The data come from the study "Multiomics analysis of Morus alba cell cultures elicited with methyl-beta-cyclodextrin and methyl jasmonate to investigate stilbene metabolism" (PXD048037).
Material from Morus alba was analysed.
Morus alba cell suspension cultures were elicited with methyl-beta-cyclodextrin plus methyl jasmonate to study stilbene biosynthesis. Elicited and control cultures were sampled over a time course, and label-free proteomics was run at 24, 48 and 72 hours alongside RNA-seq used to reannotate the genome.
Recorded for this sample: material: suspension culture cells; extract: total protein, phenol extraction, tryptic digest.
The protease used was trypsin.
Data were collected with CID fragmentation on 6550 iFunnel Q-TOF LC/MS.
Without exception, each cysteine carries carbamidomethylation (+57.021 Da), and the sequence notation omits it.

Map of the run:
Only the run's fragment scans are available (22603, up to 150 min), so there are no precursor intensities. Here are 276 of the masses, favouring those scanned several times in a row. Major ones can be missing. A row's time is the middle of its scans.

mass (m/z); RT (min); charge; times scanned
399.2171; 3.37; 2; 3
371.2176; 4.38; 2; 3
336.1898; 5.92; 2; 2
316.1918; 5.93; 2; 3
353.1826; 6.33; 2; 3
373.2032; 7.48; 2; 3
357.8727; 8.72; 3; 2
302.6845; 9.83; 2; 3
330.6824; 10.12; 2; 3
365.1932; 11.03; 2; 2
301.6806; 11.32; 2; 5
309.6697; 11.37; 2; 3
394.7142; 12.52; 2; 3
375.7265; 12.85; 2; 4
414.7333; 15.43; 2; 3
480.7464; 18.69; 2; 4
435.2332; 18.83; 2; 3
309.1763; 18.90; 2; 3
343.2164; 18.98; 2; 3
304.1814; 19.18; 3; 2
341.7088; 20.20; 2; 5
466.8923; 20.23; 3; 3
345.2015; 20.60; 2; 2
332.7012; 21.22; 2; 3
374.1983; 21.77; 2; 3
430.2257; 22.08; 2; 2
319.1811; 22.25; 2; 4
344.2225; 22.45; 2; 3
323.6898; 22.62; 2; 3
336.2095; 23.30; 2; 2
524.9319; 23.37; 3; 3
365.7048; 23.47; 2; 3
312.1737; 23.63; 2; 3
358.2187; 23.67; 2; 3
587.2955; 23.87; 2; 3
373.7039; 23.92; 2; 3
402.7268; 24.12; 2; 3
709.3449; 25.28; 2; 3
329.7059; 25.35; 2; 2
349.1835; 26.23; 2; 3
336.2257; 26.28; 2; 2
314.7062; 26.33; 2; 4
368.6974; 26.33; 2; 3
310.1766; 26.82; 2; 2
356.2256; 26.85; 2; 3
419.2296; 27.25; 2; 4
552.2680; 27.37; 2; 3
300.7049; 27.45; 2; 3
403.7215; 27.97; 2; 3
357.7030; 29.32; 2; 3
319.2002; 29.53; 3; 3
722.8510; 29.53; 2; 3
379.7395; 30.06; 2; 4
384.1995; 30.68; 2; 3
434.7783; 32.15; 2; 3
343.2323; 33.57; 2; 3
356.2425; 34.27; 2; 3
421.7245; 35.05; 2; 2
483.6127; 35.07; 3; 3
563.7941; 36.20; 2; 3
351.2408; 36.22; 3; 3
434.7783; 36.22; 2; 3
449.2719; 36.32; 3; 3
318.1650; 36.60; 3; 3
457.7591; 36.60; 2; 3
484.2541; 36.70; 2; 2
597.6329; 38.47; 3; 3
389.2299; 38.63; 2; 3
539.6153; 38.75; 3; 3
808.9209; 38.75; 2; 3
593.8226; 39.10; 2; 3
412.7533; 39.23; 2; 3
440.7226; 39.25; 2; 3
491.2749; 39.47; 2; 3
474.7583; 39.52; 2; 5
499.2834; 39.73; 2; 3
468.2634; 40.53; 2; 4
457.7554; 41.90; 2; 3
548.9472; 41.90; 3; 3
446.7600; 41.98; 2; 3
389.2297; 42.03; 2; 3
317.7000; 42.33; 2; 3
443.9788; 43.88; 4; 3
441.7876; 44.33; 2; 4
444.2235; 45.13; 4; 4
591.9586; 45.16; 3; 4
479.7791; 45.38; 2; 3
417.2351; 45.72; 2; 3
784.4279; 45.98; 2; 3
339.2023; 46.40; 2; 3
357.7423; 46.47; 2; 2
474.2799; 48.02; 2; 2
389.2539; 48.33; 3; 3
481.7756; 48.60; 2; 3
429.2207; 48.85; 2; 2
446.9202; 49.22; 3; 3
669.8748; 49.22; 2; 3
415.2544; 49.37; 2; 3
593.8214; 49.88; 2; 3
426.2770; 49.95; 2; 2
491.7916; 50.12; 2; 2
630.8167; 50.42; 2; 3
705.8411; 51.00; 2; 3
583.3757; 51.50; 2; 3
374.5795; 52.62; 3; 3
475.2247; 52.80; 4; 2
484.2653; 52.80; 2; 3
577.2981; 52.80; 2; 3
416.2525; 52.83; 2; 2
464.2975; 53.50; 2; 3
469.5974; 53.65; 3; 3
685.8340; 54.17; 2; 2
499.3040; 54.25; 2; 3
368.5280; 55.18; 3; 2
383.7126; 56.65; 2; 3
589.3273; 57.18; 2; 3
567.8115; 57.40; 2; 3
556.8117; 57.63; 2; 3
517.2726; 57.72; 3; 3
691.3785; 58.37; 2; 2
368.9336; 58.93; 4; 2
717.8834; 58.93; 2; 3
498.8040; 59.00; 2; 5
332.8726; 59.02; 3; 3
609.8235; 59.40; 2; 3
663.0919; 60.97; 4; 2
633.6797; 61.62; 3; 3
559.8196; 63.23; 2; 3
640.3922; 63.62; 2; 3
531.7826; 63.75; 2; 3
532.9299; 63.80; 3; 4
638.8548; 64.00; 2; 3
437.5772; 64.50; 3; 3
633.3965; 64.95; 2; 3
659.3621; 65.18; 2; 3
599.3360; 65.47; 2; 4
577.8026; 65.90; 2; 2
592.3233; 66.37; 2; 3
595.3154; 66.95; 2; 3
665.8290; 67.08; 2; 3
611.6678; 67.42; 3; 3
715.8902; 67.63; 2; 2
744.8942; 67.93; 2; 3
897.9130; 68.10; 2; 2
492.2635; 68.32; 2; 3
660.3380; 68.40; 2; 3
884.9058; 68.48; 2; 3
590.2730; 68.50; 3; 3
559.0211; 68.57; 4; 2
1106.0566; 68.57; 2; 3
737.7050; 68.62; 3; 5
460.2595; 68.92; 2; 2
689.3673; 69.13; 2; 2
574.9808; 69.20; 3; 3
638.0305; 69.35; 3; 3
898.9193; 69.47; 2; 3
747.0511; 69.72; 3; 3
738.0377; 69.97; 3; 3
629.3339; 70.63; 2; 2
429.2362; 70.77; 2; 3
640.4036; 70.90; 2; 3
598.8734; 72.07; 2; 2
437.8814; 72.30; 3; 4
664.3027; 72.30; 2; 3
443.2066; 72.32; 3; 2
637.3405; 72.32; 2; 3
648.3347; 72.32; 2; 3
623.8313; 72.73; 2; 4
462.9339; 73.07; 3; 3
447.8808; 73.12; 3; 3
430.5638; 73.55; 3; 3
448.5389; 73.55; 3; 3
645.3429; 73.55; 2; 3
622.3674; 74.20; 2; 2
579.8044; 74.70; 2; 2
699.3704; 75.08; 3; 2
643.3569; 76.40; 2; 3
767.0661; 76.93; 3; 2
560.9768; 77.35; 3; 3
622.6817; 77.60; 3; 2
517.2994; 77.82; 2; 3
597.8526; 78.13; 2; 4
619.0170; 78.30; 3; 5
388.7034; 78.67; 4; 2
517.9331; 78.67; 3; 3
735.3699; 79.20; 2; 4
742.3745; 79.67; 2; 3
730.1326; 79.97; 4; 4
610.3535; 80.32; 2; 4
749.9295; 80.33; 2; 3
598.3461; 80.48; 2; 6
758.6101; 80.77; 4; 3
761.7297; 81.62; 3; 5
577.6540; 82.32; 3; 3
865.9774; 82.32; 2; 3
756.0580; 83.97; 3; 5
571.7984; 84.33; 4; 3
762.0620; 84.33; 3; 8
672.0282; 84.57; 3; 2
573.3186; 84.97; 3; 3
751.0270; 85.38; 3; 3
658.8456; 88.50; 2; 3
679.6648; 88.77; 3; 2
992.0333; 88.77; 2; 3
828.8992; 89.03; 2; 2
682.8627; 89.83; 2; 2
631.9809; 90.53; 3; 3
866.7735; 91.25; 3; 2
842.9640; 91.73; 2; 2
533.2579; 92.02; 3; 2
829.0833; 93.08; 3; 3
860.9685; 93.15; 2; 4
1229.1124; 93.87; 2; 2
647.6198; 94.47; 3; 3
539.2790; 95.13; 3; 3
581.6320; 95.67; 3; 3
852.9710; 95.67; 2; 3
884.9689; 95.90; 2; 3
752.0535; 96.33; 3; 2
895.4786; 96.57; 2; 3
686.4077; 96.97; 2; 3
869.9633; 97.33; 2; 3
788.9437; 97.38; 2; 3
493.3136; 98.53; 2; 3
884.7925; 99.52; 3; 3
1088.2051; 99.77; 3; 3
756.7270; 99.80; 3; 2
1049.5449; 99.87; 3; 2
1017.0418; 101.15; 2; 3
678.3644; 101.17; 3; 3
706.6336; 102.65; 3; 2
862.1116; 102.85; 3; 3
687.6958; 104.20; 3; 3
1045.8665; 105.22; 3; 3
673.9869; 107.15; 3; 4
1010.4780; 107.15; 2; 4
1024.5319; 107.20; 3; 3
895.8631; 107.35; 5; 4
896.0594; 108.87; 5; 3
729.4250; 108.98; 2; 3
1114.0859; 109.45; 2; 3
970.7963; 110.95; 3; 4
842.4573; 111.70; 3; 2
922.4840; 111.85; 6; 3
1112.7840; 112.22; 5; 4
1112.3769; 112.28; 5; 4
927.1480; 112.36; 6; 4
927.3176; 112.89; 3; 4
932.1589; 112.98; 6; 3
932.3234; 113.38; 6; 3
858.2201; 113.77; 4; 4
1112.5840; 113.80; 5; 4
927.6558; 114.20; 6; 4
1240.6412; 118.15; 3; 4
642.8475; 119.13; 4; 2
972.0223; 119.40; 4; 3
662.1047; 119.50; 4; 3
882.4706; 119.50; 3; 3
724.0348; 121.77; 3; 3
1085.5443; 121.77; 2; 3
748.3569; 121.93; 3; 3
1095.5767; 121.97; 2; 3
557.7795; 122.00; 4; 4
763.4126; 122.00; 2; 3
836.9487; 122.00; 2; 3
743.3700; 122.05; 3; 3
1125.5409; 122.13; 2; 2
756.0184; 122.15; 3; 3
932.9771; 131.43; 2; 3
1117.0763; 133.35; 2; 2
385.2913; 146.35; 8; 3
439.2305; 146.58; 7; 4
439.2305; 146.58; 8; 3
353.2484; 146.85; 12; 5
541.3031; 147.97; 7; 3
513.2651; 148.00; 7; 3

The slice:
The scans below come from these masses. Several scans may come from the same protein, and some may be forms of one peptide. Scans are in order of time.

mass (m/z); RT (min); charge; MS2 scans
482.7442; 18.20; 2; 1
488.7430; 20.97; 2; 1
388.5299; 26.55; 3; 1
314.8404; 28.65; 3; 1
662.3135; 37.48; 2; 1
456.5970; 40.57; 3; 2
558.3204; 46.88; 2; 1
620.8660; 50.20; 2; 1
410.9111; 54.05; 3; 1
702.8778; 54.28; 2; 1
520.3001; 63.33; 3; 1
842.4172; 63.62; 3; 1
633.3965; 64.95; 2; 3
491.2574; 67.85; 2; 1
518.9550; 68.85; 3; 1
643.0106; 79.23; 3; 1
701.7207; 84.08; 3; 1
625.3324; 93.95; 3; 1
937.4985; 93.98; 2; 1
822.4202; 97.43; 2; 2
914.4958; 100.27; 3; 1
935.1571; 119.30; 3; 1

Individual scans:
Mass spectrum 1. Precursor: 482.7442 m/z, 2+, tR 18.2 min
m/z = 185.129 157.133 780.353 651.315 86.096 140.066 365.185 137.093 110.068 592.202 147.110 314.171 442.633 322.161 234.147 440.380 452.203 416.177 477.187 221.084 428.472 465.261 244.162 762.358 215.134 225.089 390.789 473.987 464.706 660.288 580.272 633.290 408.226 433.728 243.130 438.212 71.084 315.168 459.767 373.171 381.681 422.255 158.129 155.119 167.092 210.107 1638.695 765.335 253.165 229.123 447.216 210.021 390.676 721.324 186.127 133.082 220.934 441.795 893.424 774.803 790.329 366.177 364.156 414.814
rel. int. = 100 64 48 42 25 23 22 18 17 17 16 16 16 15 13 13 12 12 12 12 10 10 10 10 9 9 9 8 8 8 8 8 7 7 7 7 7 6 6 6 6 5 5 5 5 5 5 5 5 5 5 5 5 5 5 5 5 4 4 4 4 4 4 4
Marked peaks: 147.110 is y1; 234.147 is y2; 365.185 is y3; 580.272 is y5; 651.315 is y6; 780.353 is y7; 390.676 is y7^2; 893.424 is y8; 447.216 is y8^2; 185.129 is b2; 314.171 is b3; 633.290 is y6-18; 762.358 is y7-18; 381.681 is y7-18^2; 438.212 is y8-18^2; 157.133 is a2; 416.177 is internal EATN; 86.096 is imm. L/I
Proposed peptide: ALEATNMSK
ID confidence: confident
From: Arginine/serine-rich-splicing factor RSP40 (L484_015733, W9S7E2, Morus notabilis)

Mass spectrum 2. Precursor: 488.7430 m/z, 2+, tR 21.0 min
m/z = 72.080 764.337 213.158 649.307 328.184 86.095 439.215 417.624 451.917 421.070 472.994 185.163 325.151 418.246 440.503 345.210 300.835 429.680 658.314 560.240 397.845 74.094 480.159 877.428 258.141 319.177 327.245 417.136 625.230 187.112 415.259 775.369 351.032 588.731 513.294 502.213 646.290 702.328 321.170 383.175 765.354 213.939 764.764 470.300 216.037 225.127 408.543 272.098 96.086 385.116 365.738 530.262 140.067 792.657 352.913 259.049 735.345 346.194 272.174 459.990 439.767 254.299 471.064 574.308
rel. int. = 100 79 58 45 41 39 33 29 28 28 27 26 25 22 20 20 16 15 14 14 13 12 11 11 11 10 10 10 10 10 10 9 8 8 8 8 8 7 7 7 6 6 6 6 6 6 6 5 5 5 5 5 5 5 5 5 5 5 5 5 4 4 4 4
Marked peaks: 319.177 is y3; 418.246 is y4; 649.307 is y6; 764.337 is y7; 877.428 is y8; 439.215 is y8^2; 213.158 is b2; 328.184 is b3; 658.314 is b6; 185.163 is a2; 72.080 is imm. V; 86.095 is imm. L/I
Proposed peptide: VLDCAVSGR
ID confidence: leaning
From: 2-hydroxyacyl-CoA lyase (L484_027106, W9S901, Morus notabilis), if the peptide is right

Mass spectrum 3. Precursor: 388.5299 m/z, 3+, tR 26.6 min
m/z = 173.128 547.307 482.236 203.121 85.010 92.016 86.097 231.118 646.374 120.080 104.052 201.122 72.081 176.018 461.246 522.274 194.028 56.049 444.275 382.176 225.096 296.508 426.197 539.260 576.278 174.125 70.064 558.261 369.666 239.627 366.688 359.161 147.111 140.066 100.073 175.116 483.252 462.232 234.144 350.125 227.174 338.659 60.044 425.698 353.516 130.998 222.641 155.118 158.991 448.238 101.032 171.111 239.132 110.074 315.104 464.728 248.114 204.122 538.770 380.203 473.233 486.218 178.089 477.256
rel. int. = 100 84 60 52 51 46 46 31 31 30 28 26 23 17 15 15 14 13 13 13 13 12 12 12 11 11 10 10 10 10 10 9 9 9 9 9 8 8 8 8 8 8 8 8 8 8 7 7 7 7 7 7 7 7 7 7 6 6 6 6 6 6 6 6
Marked peaks: 175.116 is y1; 539.260 is y4; 338.659 is y5^2; 382.176 is y6^2; 425.698 is y7^2; 482.236 is y8^2; 538.770 is y9^2; 201.122 is b2; 359.161 is y3-17; 473.233 is y8-18^2; 60.044 is a1; 173.128 is a2; 86.097 is imm. L/I; 110.074 is imm. H
Proposed peptide: SLLSSHYSNR
ID confidence: confident
From: GBF-interacting protein 1 N-terminal domain-containing protein (L484_013447, W9QL32, Morus notabilis)

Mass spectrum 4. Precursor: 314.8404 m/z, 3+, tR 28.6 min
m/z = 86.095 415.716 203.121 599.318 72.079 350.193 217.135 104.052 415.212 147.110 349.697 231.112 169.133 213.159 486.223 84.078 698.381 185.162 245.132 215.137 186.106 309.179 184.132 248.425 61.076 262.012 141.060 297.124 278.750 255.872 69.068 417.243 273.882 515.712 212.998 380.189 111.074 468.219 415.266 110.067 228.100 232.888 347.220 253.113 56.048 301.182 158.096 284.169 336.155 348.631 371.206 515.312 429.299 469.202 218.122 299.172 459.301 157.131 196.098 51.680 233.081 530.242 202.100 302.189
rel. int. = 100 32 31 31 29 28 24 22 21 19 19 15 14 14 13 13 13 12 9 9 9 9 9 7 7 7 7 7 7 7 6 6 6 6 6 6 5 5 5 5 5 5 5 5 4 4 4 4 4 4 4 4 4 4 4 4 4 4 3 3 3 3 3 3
Marked peaks: 284.169 is y2; 371.206 is y3; 186.106 is y3^2; 486.223 is y4; 599.318 is y5; 698.381 is y6; 349.697 is y6^2; 415.212 is y7^2; 245.132 is b2; 468.219 is y4-18; 469.202 is y4-17; 217.135 is a2; 213.159 is internal VL; 72.079 is imm. V; 86.095 is imm. L/I; 104.052 is imm. M
Proposed peptide: IMVLDSHK
ID confidence: confident
From: Proteasome subunit beta (L484_002590, W9SNM7, Morus notabilis)

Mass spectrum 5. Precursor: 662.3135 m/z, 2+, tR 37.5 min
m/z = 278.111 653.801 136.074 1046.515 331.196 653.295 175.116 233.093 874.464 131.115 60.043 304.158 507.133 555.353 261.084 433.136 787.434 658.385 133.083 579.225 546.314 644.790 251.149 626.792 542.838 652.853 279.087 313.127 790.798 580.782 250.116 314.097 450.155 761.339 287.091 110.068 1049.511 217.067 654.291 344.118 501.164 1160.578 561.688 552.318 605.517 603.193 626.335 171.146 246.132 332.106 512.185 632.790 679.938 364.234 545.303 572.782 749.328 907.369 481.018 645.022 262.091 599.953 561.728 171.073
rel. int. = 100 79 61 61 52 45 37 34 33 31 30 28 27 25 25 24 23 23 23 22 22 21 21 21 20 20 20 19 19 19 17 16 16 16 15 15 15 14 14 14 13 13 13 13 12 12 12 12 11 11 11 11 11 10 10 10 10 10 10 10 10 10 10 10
Marked peaks: 175.116 is y1; 304.158 is y2; 545.303 is y4; 658.385 is y5; 787.434 is y6; 874.464 is y7; 1046.515 is y9; 580.782 is y10^2; 278.111 is b2; 450.155 is b4; 907.369 is b8; 261.084 is b2-17; 433.136 is b4-17; 250.116 is a2; 653.295 is precursor-18^2; 653.801 is precursor-17^2; 314.097 is internal DSE-18; 332.106 is internal DSE; 60.043 is imm. S; 136.074 is imm. Y
Proposed peptide: YNGDSELQLER
ID confidence: confident
From: Tubulin beta chain (L484_023628, W9RGU1, Morus notabilis)

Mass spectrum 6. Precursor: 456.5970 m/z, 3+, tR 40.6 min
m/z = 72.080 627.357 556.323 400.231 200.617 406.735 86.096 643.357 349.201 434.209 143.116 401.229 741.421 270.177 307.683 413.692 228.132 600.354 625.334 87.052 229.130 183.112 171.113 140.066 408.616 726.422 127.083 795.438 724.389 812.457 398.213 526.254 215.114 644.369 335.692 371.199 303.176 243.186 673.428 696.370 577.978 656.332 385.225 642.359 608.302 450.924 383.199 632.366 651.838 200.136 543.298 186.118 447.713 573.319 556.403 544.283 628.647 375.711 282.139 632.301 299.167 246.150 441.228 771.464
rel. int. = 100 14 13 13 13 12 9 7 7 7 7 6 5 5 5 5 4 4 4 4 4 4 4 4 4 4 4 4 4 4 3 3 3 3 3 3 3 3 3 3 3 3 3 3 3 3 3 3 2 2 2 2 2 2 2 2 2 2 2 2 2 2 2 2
Marked peaks: 303.176 is y3; 400.231 is y4; 200.617 is y4^2; 229.130 is y5^2; 556.323 is y6; 627.357 is y7; 726.422 is y8; 228.132 is b2; 543.298 is b5; 642.359 is b6; 741.421 is b7; 812.457 is b8; 406.735 is b8^2; 383.199 is y4-17; 526.254 is b5-17; 625.334 is b6-17; 724.389 is b7-17; 795.438 is b8-17; 200.136 is a2; 450.924 is precursor-17^3; 171.113 is internal VA; 72.080 is imm. V; 86.096 is imm. L/I
Proposed peptide: LNSGK(carb)VVAVGPGAR
ID confidence: fairly confident
From: Protein groES (L484_010016, W9QG08, Morus notabilis)

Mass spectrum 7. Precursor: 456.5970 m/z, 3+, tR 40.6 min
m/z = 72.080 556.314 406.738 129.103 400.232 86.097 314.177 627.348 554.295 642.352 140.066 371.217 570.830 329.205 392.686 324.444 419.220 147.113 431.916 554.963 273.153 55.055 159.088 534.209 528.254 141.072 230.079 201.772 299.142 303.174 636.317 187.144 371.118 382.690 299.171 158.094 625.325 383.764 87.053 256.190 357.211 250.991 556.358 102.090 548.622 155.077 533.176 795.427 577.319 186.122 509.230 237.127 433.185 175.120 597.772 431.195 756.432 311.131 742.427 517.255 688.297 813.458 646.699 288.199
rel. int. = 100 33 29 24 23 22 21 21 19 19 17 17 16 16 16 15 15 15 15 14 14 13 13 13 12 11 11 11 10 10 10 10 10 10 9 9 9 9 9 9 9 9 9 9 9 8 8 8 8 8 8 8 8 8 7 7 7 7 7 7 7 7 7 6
Marked peaks: 175.120 is y1; 303.174 is y3; 400.232 is y4; 556.314 is y6; 627.348 is y7; 314.177 is y7^2; 642.352 is b6; 371.217 is b7^2; 406.738 is b8^2; 158.094 is y1-17; 625.325 is b6-17; 795.427 is b8-17; 129.103 is a1; 186.122 is internal GK; 273.153 is internal SGK; 72.080 is imm. V; 86.097 is imm. L/I
Proposed peptide: (carb)-LNSGKVVAVGPGAR
ID confidence: doubtful
Other possibilities: LNSGK(carb)VVAVGPGAR (doubtful)
The site of the modification is ambiguous.
From: Protein groES (L484_010016, W9QG08, Morus notabilis), if the peptide is right

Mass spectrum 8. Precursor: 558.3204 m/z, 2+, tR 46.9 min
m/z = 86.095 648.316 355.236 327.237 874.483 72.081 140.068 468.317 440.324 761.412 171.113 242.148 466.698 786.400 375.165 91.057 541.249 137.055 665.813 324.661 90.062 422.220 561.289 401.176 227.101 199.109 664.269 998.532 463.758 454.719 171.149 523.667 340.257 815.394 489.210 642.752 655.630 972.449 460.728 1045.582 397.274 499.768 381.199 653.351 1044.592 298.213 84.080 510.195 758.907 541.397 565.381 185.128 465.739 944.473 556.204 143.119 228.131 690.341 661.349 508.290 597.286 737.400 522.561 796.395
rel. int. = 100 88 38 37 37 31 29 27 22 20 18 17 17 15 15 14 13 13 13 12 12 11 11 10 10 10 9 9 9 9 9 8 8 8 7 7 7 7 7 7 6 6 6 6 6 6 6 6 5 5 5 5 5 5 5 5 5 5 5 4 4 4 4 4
Marked peaks: 422.220 is y4; 648.316 is y6; 324.661 is y6^2; 761.412 is y7; 381.199 is y7^2; 874.483 is y8; 1044.592 is y10; 242.148 is b3; 355.236 is b4; 468.317 is b5; 565.381 is b6; 327.237 is a4; 440.324 is a5; 171.113 is internal GI; 227.101 is internal PE; 340.257 is internal ILL; 84.080 is imm. K-17; 86.095 is imm. L/I
Proposed peptide: AGILLPESSTK
ID confidence: confident
From: Protein groES (L484_010016, W9QG08, Morus notabilis)

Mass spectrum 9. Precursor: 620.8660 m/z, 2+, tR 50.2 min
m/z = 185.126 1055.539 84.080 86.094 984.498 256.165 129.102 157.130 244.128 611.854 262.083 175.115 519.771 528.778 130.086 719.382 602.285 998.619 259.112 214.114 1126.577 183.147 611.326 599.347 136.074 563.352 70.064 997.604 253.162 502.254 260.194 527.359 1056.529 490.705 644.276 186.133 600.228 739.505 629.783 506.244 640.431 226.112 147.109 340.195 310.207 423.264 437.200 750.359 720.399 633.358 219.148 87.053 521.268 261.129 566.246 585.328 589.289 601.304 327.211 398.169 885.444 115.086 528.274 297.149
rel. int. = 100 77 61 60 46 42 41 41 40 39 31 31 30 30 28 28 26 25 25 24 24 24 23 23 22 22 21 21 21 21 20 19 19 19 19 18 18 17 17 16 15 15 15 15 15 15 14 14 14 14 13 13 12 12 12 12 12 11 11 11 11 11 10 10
Marked peaks: 260.194 is y2; 527.359 is y5; 640.431 is y6; 739.505 is y7; 997.604 is y10; 563.352 is y11^2; 244.128 is b2; 601.304 is b6; 129.102 is y1-18; 130.086 is y1-17; 611.854 is precursor-18^2; 70.064 is imm. P; 84.080 is imm. K-17; 86.094 is imm. L/I
Proposed peptide: DKSGNVLPVALK
ID confidence: confident
From: Protein groES (L484_010016, W9QG08, Morus notabilis)

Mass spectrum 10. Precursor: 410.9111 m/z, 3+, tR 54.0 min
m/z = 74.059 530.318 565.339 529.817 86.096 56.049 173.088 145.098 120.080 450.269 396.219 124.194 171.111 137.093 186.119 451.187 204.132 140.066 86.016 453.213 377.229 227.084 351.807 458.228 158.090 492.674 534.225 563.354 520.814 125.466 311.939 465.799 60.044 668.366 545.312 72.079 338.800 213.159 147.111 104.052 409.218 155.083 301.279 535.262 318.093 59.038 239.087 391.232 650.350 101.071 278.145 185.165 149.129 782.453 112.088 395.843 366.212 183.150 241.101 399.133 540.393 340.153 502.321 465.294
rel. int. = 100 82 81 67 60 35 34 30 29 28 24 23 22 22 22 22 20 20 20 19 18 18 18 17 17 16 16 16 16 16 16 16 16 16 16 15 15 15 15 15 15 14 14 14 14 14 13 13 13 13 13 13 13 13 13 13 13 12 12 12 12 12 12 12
Marked peaks: 147.111 is y1; 74.059 is y1^2; 204.132 is y2; 450.269 is y4; 563.354 is y5; 465.294 is y8^2; 529.817 is y9^2; 565.339 is y10^2; 173.088 is b2; 458.228 is b4; 278.145 is b5^2; 668.366 is b6; 391.232 is b7^2; 520.814 is y9-18^2; 155.083 is b2-18; 650.350 is b6-18; 145.098 is a2; 213.159 is internal IV; 72.079 is imm. V; 86.096 is imm. L/I; 120.080 is imm. F; 530.318 is y9^2 13C
Proposed peptide: TAERPLIVFGK
ID confidence: confident
From: 2-hydroxyacyl-CoA lyase (L484_027106, W9S901, Morus notabilis)

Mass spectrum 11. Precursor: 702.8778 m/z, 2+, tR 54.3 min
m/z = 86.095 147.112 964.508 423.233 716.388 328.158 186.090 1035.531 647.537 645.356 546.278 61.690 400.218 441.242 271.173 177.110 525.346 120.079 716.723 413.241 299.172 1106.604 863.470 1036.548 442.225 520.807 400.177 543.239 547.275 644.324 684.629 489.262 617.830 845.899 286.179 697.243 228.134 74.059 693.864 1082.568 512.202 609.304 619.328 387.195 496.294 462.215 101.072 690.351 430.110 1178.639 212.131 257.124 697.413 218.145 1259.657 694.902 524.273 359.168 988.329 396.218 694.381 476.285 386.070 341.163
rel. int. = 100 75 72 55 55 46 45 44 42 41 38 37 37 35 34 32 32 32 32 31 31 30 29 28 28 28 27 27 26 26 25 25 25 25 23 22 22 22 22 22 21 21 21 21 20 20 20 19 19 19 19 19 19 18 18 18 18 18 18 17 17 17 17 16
Marked peaks: 147.112 is y1; 489.262 is y5; 546.278 is y6; 645.356 is y7; 716.388 is y8; 863.470 is y9; 964.508 is y10; 1035.531 is y11; 1106.604 is y12; 617.830 is y14^2; 228.134 is b3; 299.172 is b4; 441.242 is b6; 400.218 is y4-18; 609.304 is y14-17^2; 423.233 is b6-18; 524.273 is b7-18; 693.864 is precursor-18^2; 257.124 is internal GGAA; 74.059 is imm. T; 86.095 is imm. L/I; 120.079 is imm. F
Proposed peptide: IGGAAATFAVGAGDVK
ID confidence: confident
From: Outer envelope pore protein 24 (L484_021189, W9SHG8, Morus notabilis)

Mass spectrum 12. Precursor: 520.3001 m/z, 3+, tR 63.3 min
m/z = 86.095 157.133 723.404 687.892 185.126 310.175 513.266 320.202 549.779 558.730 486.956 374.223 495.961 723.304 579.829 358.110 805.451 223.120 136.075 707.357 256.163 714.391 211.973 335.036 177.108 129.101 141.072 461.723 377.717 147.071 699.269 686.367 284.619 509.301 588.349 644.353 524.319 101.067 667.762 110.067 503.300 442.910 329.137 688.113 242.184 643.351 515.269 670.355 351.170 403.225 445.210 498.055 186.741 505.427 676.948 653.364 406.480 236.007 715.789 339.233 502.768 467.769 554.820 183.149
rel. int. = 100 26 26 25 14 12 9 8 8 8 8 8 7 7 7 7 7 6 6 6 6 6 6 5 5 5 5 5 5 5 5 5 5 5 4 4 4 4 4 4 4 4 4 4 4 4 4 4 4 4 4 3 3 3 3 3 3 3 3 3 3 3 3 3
Marked peaks: 310.175 is y2; 805.451 is y7; 403.225 is y7^2; 687.892 is y12^2; 723.404 is y13^2; 185.126 is b2; 256.163 is b3; 513.266 is b5; 129.101 is y1-18; 643.351 is y11-18^2; 714.391 is y13-18^2; 157.133 is a2; 242.184 is internal LK; 86.095 is imm. L/I; 136.075 is imm. Y
Proposed peptide: LAAEQLKPLDGLYK
ID confidence: fairly confident
From: Phosphorylated carbohydrates phosphatase (L484_023341, W9S5E8, Morus notabilis)

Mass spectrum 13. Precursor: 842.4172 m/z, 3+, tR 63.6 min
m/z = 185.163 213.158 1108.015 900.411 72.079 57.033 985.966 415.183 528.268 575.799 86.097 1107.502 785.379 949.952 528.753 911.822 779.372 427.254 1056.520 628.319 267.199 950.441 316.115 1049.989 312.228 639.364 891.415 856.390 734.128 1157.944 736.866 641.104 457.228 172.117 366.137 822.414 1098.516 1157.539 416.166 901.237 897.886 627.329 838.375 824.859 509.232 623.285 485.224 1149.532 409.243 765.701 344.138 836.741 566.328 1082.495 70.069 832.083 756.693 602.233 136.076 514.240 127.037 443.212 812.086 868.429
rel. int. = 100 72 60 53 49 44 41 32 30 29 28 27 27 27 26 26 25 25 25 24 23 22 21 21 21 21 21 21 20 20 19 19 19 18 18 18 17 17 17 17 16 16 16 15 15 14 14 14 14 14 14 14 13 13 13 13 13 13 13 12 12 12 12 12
Marked peaks: 856.390 is y7; 1056.520 is y9; 528.753 is y9^2; 900.411 is y16^2; 949.952 is y17^2; 1049.989 is y19^2; 1107.502 is y20^2; 213.158 is b2; 312.228 is b3; 427.254 is b4; 627.329 is b6; 838.375 is y7-18; 891.415 is y16-18^2; 409.243 is b4-18; 185.163 is a2; 836.741 is precursor-17^3; 316.115 is internal DEA; 415.183 is internal VDEA; 443.212 is internal VVDE; 72.079 is imm. V; 86.097 is imm. L/I
Proposed peptide: LVVDEAVNDDNSVVSLHPNTMEK
ID confidence: fairly confident
From: a variant or close relative of Cell division cycle protein 48-like protein (L484_024355, W9RWY6, Morus notabilis)

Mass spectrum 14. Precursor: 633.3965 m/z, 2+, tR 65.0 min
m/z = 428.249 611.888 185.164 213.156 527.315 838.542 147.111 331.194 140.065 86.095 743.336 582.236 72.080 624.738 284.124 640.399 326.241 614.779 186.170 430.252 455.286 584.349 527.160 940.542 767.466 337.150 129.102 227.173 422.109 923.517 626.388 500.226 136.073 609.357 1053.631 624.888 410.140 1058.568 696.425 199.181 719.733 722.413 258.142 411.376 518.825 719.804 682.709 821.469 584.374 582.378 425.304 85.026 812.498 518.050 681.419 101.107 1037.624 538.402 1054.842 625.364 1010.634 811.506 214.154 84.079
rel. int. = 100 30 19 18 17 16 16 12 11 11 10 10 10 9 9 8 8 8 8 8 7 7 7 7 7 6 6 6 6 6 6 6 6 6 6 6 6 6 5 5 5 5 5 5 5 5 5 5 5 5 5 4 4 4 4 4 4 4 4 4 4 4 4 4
Marked peaks: 147.111 is y1; 331.194 is y3; 428.249 is y4; 527.315 is y5; 640.399 is y6; 811.506 is y7; 940.542 is y8; 1053.631 is y9; 213.156 is b2; 326.241 is b3; 455.286 is b4; 626.388 is b5; 838.542 is b7; 129.102 is y1-18; 923.517 is y8-17; 609.357 is b5-17; 185.164 is a2; 624.888 is precursor-17^2; 199.181 is internal LI-28; 227.173 is internal LI; 72.080 is imm. V; 86.095 is imm. L/I; 101.107 is imm. K
Proposed peptide: VLIEK(carb)IVPPSK
ID confidence: fairly confident
From: Protein groES (L484_010016, W9QG08, Morus notabilis)

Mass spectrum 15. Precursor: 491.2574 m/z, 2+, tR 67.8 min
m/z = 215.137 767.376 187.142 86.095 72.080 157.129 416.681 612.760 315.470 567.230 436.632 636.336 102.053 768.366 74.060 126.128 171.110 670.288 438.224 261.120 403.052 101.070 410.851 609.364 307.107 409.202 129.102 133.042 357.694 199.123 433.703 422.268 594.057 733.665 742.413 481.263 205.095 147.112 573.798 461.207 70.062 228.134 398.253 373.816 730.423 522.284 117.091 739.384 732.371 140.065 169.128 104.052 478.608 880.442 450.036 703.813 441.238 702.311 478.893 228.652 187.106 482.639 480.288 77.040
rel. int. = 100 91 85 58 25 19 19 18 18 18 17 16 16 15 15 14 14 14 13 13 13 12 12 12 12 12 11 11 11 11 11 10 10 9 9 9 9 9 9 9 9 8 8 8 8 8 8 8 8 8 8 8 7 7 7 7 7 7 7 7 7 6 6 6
Marked peaks: 147.112 is y1; 409.202 is y3; 522.284 is y4; 636.336 is y5; 767.376 is y6; 880.442 is y7; 215.137 is b2; 129.102 is y1-18; 74.060 is a1; 187.142 is a2; 228.134 is internal NI; 86.095 is imm. L/I; 104.052 is imm. M
Proposed peptide: TLMNIFDK
ID confidence: confident
From: Gamma carbonic anhydrase 1 (L484_009014, W9RQB8, Morus notabilis)

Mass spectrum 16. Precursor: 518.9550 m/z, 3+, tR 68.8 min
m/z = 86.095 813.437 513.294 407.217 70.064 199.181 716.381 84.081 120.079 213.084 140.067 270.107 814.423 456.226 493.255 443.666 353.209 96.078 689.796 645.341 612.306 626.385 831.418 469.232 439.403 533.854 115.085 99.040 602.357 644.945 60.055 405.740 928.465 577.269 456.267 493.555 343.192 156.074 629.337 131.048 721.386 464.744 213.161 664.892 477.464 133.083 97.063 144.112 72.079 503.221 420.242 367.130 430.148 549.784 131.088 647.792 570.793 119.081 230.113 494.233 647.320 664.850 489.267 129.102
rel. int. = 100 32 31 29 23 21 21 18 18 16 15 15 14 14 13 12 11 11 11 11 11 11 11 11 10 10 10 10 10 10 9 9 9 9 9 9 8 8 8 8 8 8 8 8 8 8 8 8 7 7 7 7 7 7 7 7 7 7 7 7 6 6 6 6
Marked peaks: -
Proposed peptide: unknown

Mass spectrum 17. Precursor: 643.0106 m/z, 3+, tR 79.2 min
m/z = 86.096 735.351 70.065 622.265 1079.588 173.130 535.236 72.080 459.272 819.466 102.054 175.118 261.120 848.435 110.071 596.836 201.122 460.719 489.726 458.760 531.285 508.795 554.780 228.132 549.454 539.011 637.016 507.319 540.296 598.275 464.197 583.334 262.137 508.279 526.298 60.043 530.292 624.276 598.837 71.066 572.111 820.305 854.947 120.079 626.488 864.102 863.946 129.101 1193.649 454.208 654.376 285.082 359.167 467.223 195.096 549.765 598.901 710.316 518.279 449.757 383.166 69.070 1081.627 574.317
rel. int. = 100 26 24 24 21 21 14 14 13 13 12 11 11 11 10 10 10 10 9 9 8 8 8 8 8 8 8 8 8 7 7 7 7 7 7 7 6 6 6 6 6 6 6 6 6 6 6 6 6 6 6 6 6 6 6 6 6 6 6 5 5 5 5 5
Marked peaks: 262.137 is y2; 464.197 is y4; 535.236 is y5; 622.265 is y6; 735.351 is y7; 848.435 is y8; 554.780 is y10^2; 863.946 is y16^2; 201.122 is b2; 508.279 is b5; 819.466 is b8; 458.760 is b9^2; 1079.588 is b10; 540.296 is b10^2; 596.836 is b11^2; 129.101 is y1-18; 854.947 is y16-18^2; 449.757 is b9-18^2; 531.285 is b10-18^2; 60.043 is a1; 173.130 is a2; 637.016 is precursor-18^3; 70.065 is imm. P; 72.080 is imm. V; 86.096 is imm. L/I; 110.071 is imm. H
Proposed peptide: SLAVHPTLPYLLSASDDK
ID confidence: confident
From: Beta'-coat protein (L484_019430, W9S4T4, Morus notabilis)

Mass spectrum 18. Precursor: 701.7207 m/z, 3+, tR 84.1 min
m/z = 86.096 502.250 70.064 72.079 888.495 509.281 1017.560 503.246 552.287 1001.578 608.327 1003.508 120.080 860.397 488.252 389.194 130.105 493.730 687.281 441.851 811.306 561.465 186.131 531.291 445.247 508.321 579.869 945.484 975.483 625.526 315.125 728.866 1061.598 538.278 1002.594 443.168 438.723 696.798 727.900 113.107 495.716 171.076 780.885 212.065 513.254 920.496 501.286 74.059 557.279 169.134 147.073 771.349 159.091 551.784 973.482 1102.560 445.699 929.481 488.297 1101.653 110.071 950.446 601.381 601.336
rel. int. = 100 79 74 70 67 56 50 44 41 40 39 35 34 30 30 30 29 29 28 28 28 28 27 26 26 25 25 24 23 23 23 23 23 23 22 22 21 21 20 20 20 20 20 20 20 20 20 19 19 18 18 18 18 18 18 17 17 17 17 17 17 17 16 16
Marked peaks: -
Proposed peptide: no reliable match

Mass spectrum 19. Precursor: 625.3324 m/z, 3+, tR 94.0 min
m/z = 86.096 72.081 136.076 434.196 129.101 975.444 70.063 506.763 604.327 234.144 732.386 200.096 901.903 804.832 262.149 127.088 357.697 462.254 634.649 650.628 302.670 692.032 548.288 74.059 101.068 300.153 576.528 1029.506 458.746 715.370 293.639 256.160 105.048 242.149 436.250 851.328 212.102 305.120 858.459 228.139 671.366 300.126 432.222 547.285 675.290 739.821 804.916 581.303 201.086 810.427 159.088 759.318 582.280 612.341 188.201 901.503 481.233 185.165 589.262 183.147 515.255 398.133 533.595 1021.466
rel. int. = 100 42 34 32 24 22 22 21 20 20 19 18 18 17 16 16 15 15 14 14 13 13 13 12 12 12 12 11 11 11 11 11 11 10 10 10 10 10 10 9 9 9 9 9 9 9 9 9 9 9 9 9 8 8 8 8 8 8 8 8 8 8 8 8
Marked peaks: 74.059 is y1^2; 234.144 is y2; 462.254 is y4; 604.327 is y6; 302.670 is y6^2; 732.386 is y7; 129.101 is y1-18; 581.303 is b6-18; 582.280 is b6-17; 300.153 is internal ALD; 72.081 is imm. V; 86.096 is imm. L/I
Proposed peptide: VNQIGSITESIQAALDSK
ID confidence: fairly confident
From: phosphopyruvate hydratase (L484_004312, W9SEQ1, Morus notabilis)

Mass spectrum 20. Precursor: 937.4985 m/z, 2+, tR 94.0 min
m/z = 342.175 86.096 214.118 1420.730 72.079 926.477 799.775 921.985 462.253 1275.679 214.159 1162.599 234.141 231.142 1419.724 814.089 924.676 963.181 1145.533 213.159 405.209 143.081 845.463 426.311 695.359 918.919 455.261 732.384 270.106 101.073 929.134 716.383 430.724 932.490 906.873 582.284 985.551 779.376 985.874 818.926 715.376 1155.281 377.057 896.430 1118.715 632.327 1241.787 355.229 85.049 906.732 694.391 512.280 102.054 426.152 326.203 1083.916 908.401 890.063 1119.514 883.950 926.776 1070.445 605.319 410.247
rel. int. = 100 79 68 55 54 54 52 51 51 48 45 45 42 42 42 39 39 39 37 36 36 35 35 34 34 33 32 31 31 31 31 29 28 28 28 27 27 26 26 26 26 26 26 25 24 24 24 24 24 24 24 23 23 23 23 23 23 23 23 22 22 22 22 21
Same neutral mass as scan 19, at another charge and at about the same time. Recurring here: that scan's y2, y4 and y7.
Marked peaks: 234.141 is y2; 462.253 is y4; 732.384 is y7; 845.463 is y8; 932.490 is y9; 1162.599 is y11; 1275.679 is y12; 1419.724 is y14; 214.118 is b2; 342.175 is b3; 455.261 is b4; 512.280 is b5; 715.376 is y7-17; 582.284 is b6-17; 694.391 is b7-18; 695.359 is b7-17; 72.079 is imm. V; 86.096 is imm. L/I; 102.054 is imm. E; 1420.730 is y14 13C
Proposed peptide: VNQIGSITESIQAALDSK
ID confidence: confident
From: phosphopyruvate hydratase (L484_004312, W9SEQ1, Morus notabilis)

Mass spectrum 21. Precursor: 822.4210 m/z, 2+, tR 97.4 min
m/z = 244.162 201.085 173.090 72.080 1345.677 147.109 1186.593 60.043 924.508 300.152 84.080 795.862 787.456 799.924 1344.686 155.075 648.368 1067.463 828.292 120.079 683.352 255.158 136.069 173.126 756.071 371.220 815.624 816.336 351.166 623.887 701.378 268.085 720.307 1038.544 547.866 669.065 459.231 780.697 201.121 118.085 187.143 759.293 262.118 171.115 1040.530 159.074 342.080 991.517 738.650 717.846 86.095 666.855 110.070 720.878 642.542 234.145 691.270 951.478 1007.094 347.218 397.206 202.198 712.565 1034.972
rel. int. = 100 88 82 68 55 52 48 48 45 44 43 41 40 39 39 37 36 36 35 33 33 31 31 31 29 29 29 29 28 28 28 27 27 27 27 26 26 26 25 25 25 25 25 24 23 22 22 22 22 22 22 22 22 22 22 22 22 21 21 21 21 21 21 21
Marked peaks: 234.145 is y2; 648.368 is y6; 924.508 is y8; 1186.593 is y10; 1344.686 is y12; 201.085 is b2; 300.152 is b3; 720.307 is b7; 173.090 is a2; 60.043 is imm. S; 72.080 is imm. V; 84.080 is imm. K-17; 86.095 is imm. L/I; 120.079 is imm. F
Proposed peptide: EAVSAFDYIETALSK
ID confidence: fairly confident
From: protein-serine/threonine phosphatase (L484_017250, W9S4N3, Morus notabilis)

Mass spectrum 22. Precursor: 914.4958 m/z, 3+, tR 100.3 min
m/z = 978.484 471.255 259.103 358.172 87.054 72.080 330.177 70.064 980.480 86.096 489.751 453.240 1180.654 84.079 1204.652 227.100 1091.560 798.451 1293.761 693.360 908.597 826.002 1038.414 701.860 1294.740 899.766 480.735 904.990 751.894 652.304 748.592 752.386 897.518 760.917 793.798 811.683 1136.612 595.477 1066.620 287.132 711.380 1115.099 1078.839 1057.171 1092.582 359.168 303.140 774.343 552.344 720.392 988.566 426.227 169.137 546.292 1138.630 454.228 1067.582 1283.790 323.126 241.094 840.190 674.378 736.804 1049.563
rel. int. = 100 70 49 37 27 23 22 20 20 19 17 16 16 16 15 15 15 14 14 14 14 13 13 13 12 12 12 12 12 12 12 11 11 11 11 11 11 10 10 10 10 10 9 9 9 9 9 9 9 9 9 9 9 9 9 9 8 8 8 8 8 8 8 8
Marked peaks: 752.386 is y7; 978.484 is y9; 489.751 is y9^2; 1091.560 is y10; 546.292 is y10^2; 1204.652 is y11; 259.103 is b3; 358.172 is b4; 471.255 is b5; 480.735 is y9-18^2; 241.094 is b3-18; 453.240 is b5-18; 454.228 is b5-17; 720.392 is b8-18; 330.177 is a4; 227.100 is internal PE; 287.132 is internal GTQ; 552.344 is internal PVALK(carb); 70.064 is imm. P; 72.080 is imm. V; 84.079 is imm. K-17; 86.096 is imm. L/I; 87.054 is imm. N
Proposed peptide: SGNVLPVALK(carb)EGETVLLPEYGGTQVK
ID confidence: tentative
From: Protein groES (L484_010016, W9QG08, Morus notabilis), if the peptide is right

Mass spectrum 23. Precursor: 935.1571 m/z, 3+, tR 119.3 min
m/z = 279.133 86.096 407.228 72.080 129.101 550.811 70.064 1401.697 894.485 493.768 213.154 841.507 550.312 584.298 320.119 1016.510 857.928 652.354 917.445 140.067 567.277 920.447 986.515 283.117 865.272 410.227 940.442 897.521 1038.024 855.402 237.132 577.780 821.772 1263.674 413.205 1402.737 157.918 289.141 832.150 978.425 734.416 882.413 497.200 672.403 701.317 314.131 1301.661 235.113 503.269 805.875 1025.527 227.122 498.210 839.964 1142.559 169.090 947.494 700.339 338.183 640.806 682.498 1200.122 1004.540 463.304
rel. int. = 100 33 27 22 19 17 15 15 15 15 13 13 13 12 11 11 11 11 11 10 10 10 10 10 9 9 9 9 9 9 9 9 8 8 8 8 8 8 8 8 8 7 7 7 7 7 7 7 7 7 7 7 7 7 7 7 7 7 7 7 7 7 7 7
Marked peaks: 279.133 is y2; 407.228 is y3; 1016.510 is y8; 1401.697 is y12; 237.132 is b2; 463.304 is b4; 1004.540 is b9; 652.354 is b12^2; 1402.737 is b13; 894.485 is b17^2; 1025.527 is b19^2; 1142.559 is b21^2; 986.515 is b9-18; 493.768 is b9-18^2; 550.312 is b10-18^2; 497.200 is internal FDAY; 70.064 is imm. P; 72.080 is imm. V; 86.096 is imm. L/I; 550.811 is b10-18^2 13C
Proposed peptide: VHILPIDDTIEGVTGNLFDAYLKPY
ID confidence: fairly confident
From: Cell division cycle protein 48-like protein (L484_024355, W9RWY6, Morus notabilis)

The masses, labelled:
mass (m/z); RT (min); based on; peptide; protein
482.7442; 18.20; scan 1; ALEATNMSK; Arginine/serine-rich-splicing factor RSP40 (W9S7E2)
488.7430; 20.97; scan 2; VLDCAVSGR (uncertain); 2-hydroxyacyl-CoA lyase (W9S901), if the peptide is right
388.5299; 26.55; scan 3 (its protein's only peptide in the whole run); SLLSSHYSNR; GBF-interacting protein 1 N-terminal domain-containing protein (W9QL32) (rests on one peptide)
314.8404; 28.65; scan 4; IMVLDSHK; Proteasome subunit beta (W9SNM7)
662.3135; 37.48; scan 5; YNGDSELQLER; Tubulin beta chain (W9RGU1)
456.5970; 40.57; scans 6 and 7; LNSGK(carb)VVAVGPGAR; Protein groES (W9QG08)
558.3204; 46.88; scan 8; AGILLPESSTK; Protein groES (W9QG08)
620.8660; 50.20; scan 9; DKSGNVLPVALK; Protein groES (W9QG08)
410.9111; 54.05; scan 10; TAERPLIVFGK; 2-hydroxyacyl-CoA lyase (W9S901)
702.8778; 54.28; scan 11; IGGAAATFAVGAGDVK; Outer envelope pore protein 24 (W9SHG8)
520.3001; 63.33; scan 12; LAAEQLKPLDGLYK; Phosphorylated carbohydrates phosphatase (W9S5E8)
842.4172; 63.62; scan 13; LVVDEAVNDDNSVVSLHPNTMEK; a variant or close relative of Cell division cycle protein 48-like protein (W9RWY6)
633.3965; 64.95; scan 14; VLIEK(carb)IVPPSK; Protein groES (W9QG08)
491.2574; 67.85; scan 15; TLMNIFDK; Gamma carbonic anhydrase 1 (W9RQB8)
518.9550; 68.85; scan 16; unlabelled; -
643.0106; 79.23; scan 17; SLAVHPTLPYLLSASDDK; Beta'-coat protein (W9S4T4)
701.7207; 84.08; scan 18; unlabelled; -
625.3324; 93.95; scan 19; VNQIGSITESIQAALDSK; phosphopyruvate hydratase (W9SEQ1)
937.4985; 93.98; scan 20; VNQIGSITESIQAALDSK; phosphopyruvate hydratase (W9SEQ1)
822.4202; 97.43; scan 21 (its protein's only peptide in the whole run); EAVSAFDYIETALSK; protein-serine/threonine phosphatase (W9S4N3) (rests on one peptide)
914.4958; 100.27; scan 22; SGNVLPVALK(carb)EGETVLLPEYGGTQVK (only a guess); Protein groES (W9QG08), if the peptide is right
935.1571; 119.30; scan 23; VHILPIDDTIEGVTGNLFDAYLKPY; Cell division cycle protein 48-like protein (W9RWY6)

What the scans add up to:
- Scans 6, 8, 9 and 14: 4 peptides of Protein groES (L484_010016, W9QG08, Morus notabilis). These scans cover residues 13-23 and 26-62 of its 98 residues. Scans 7 and 22 may belong here too.
- Scans 13 and 23: 2 peptides of Cell division cycle protein 48-like protein (L484_024355, W9RWY6, Morus notabilis) or of its close relatives.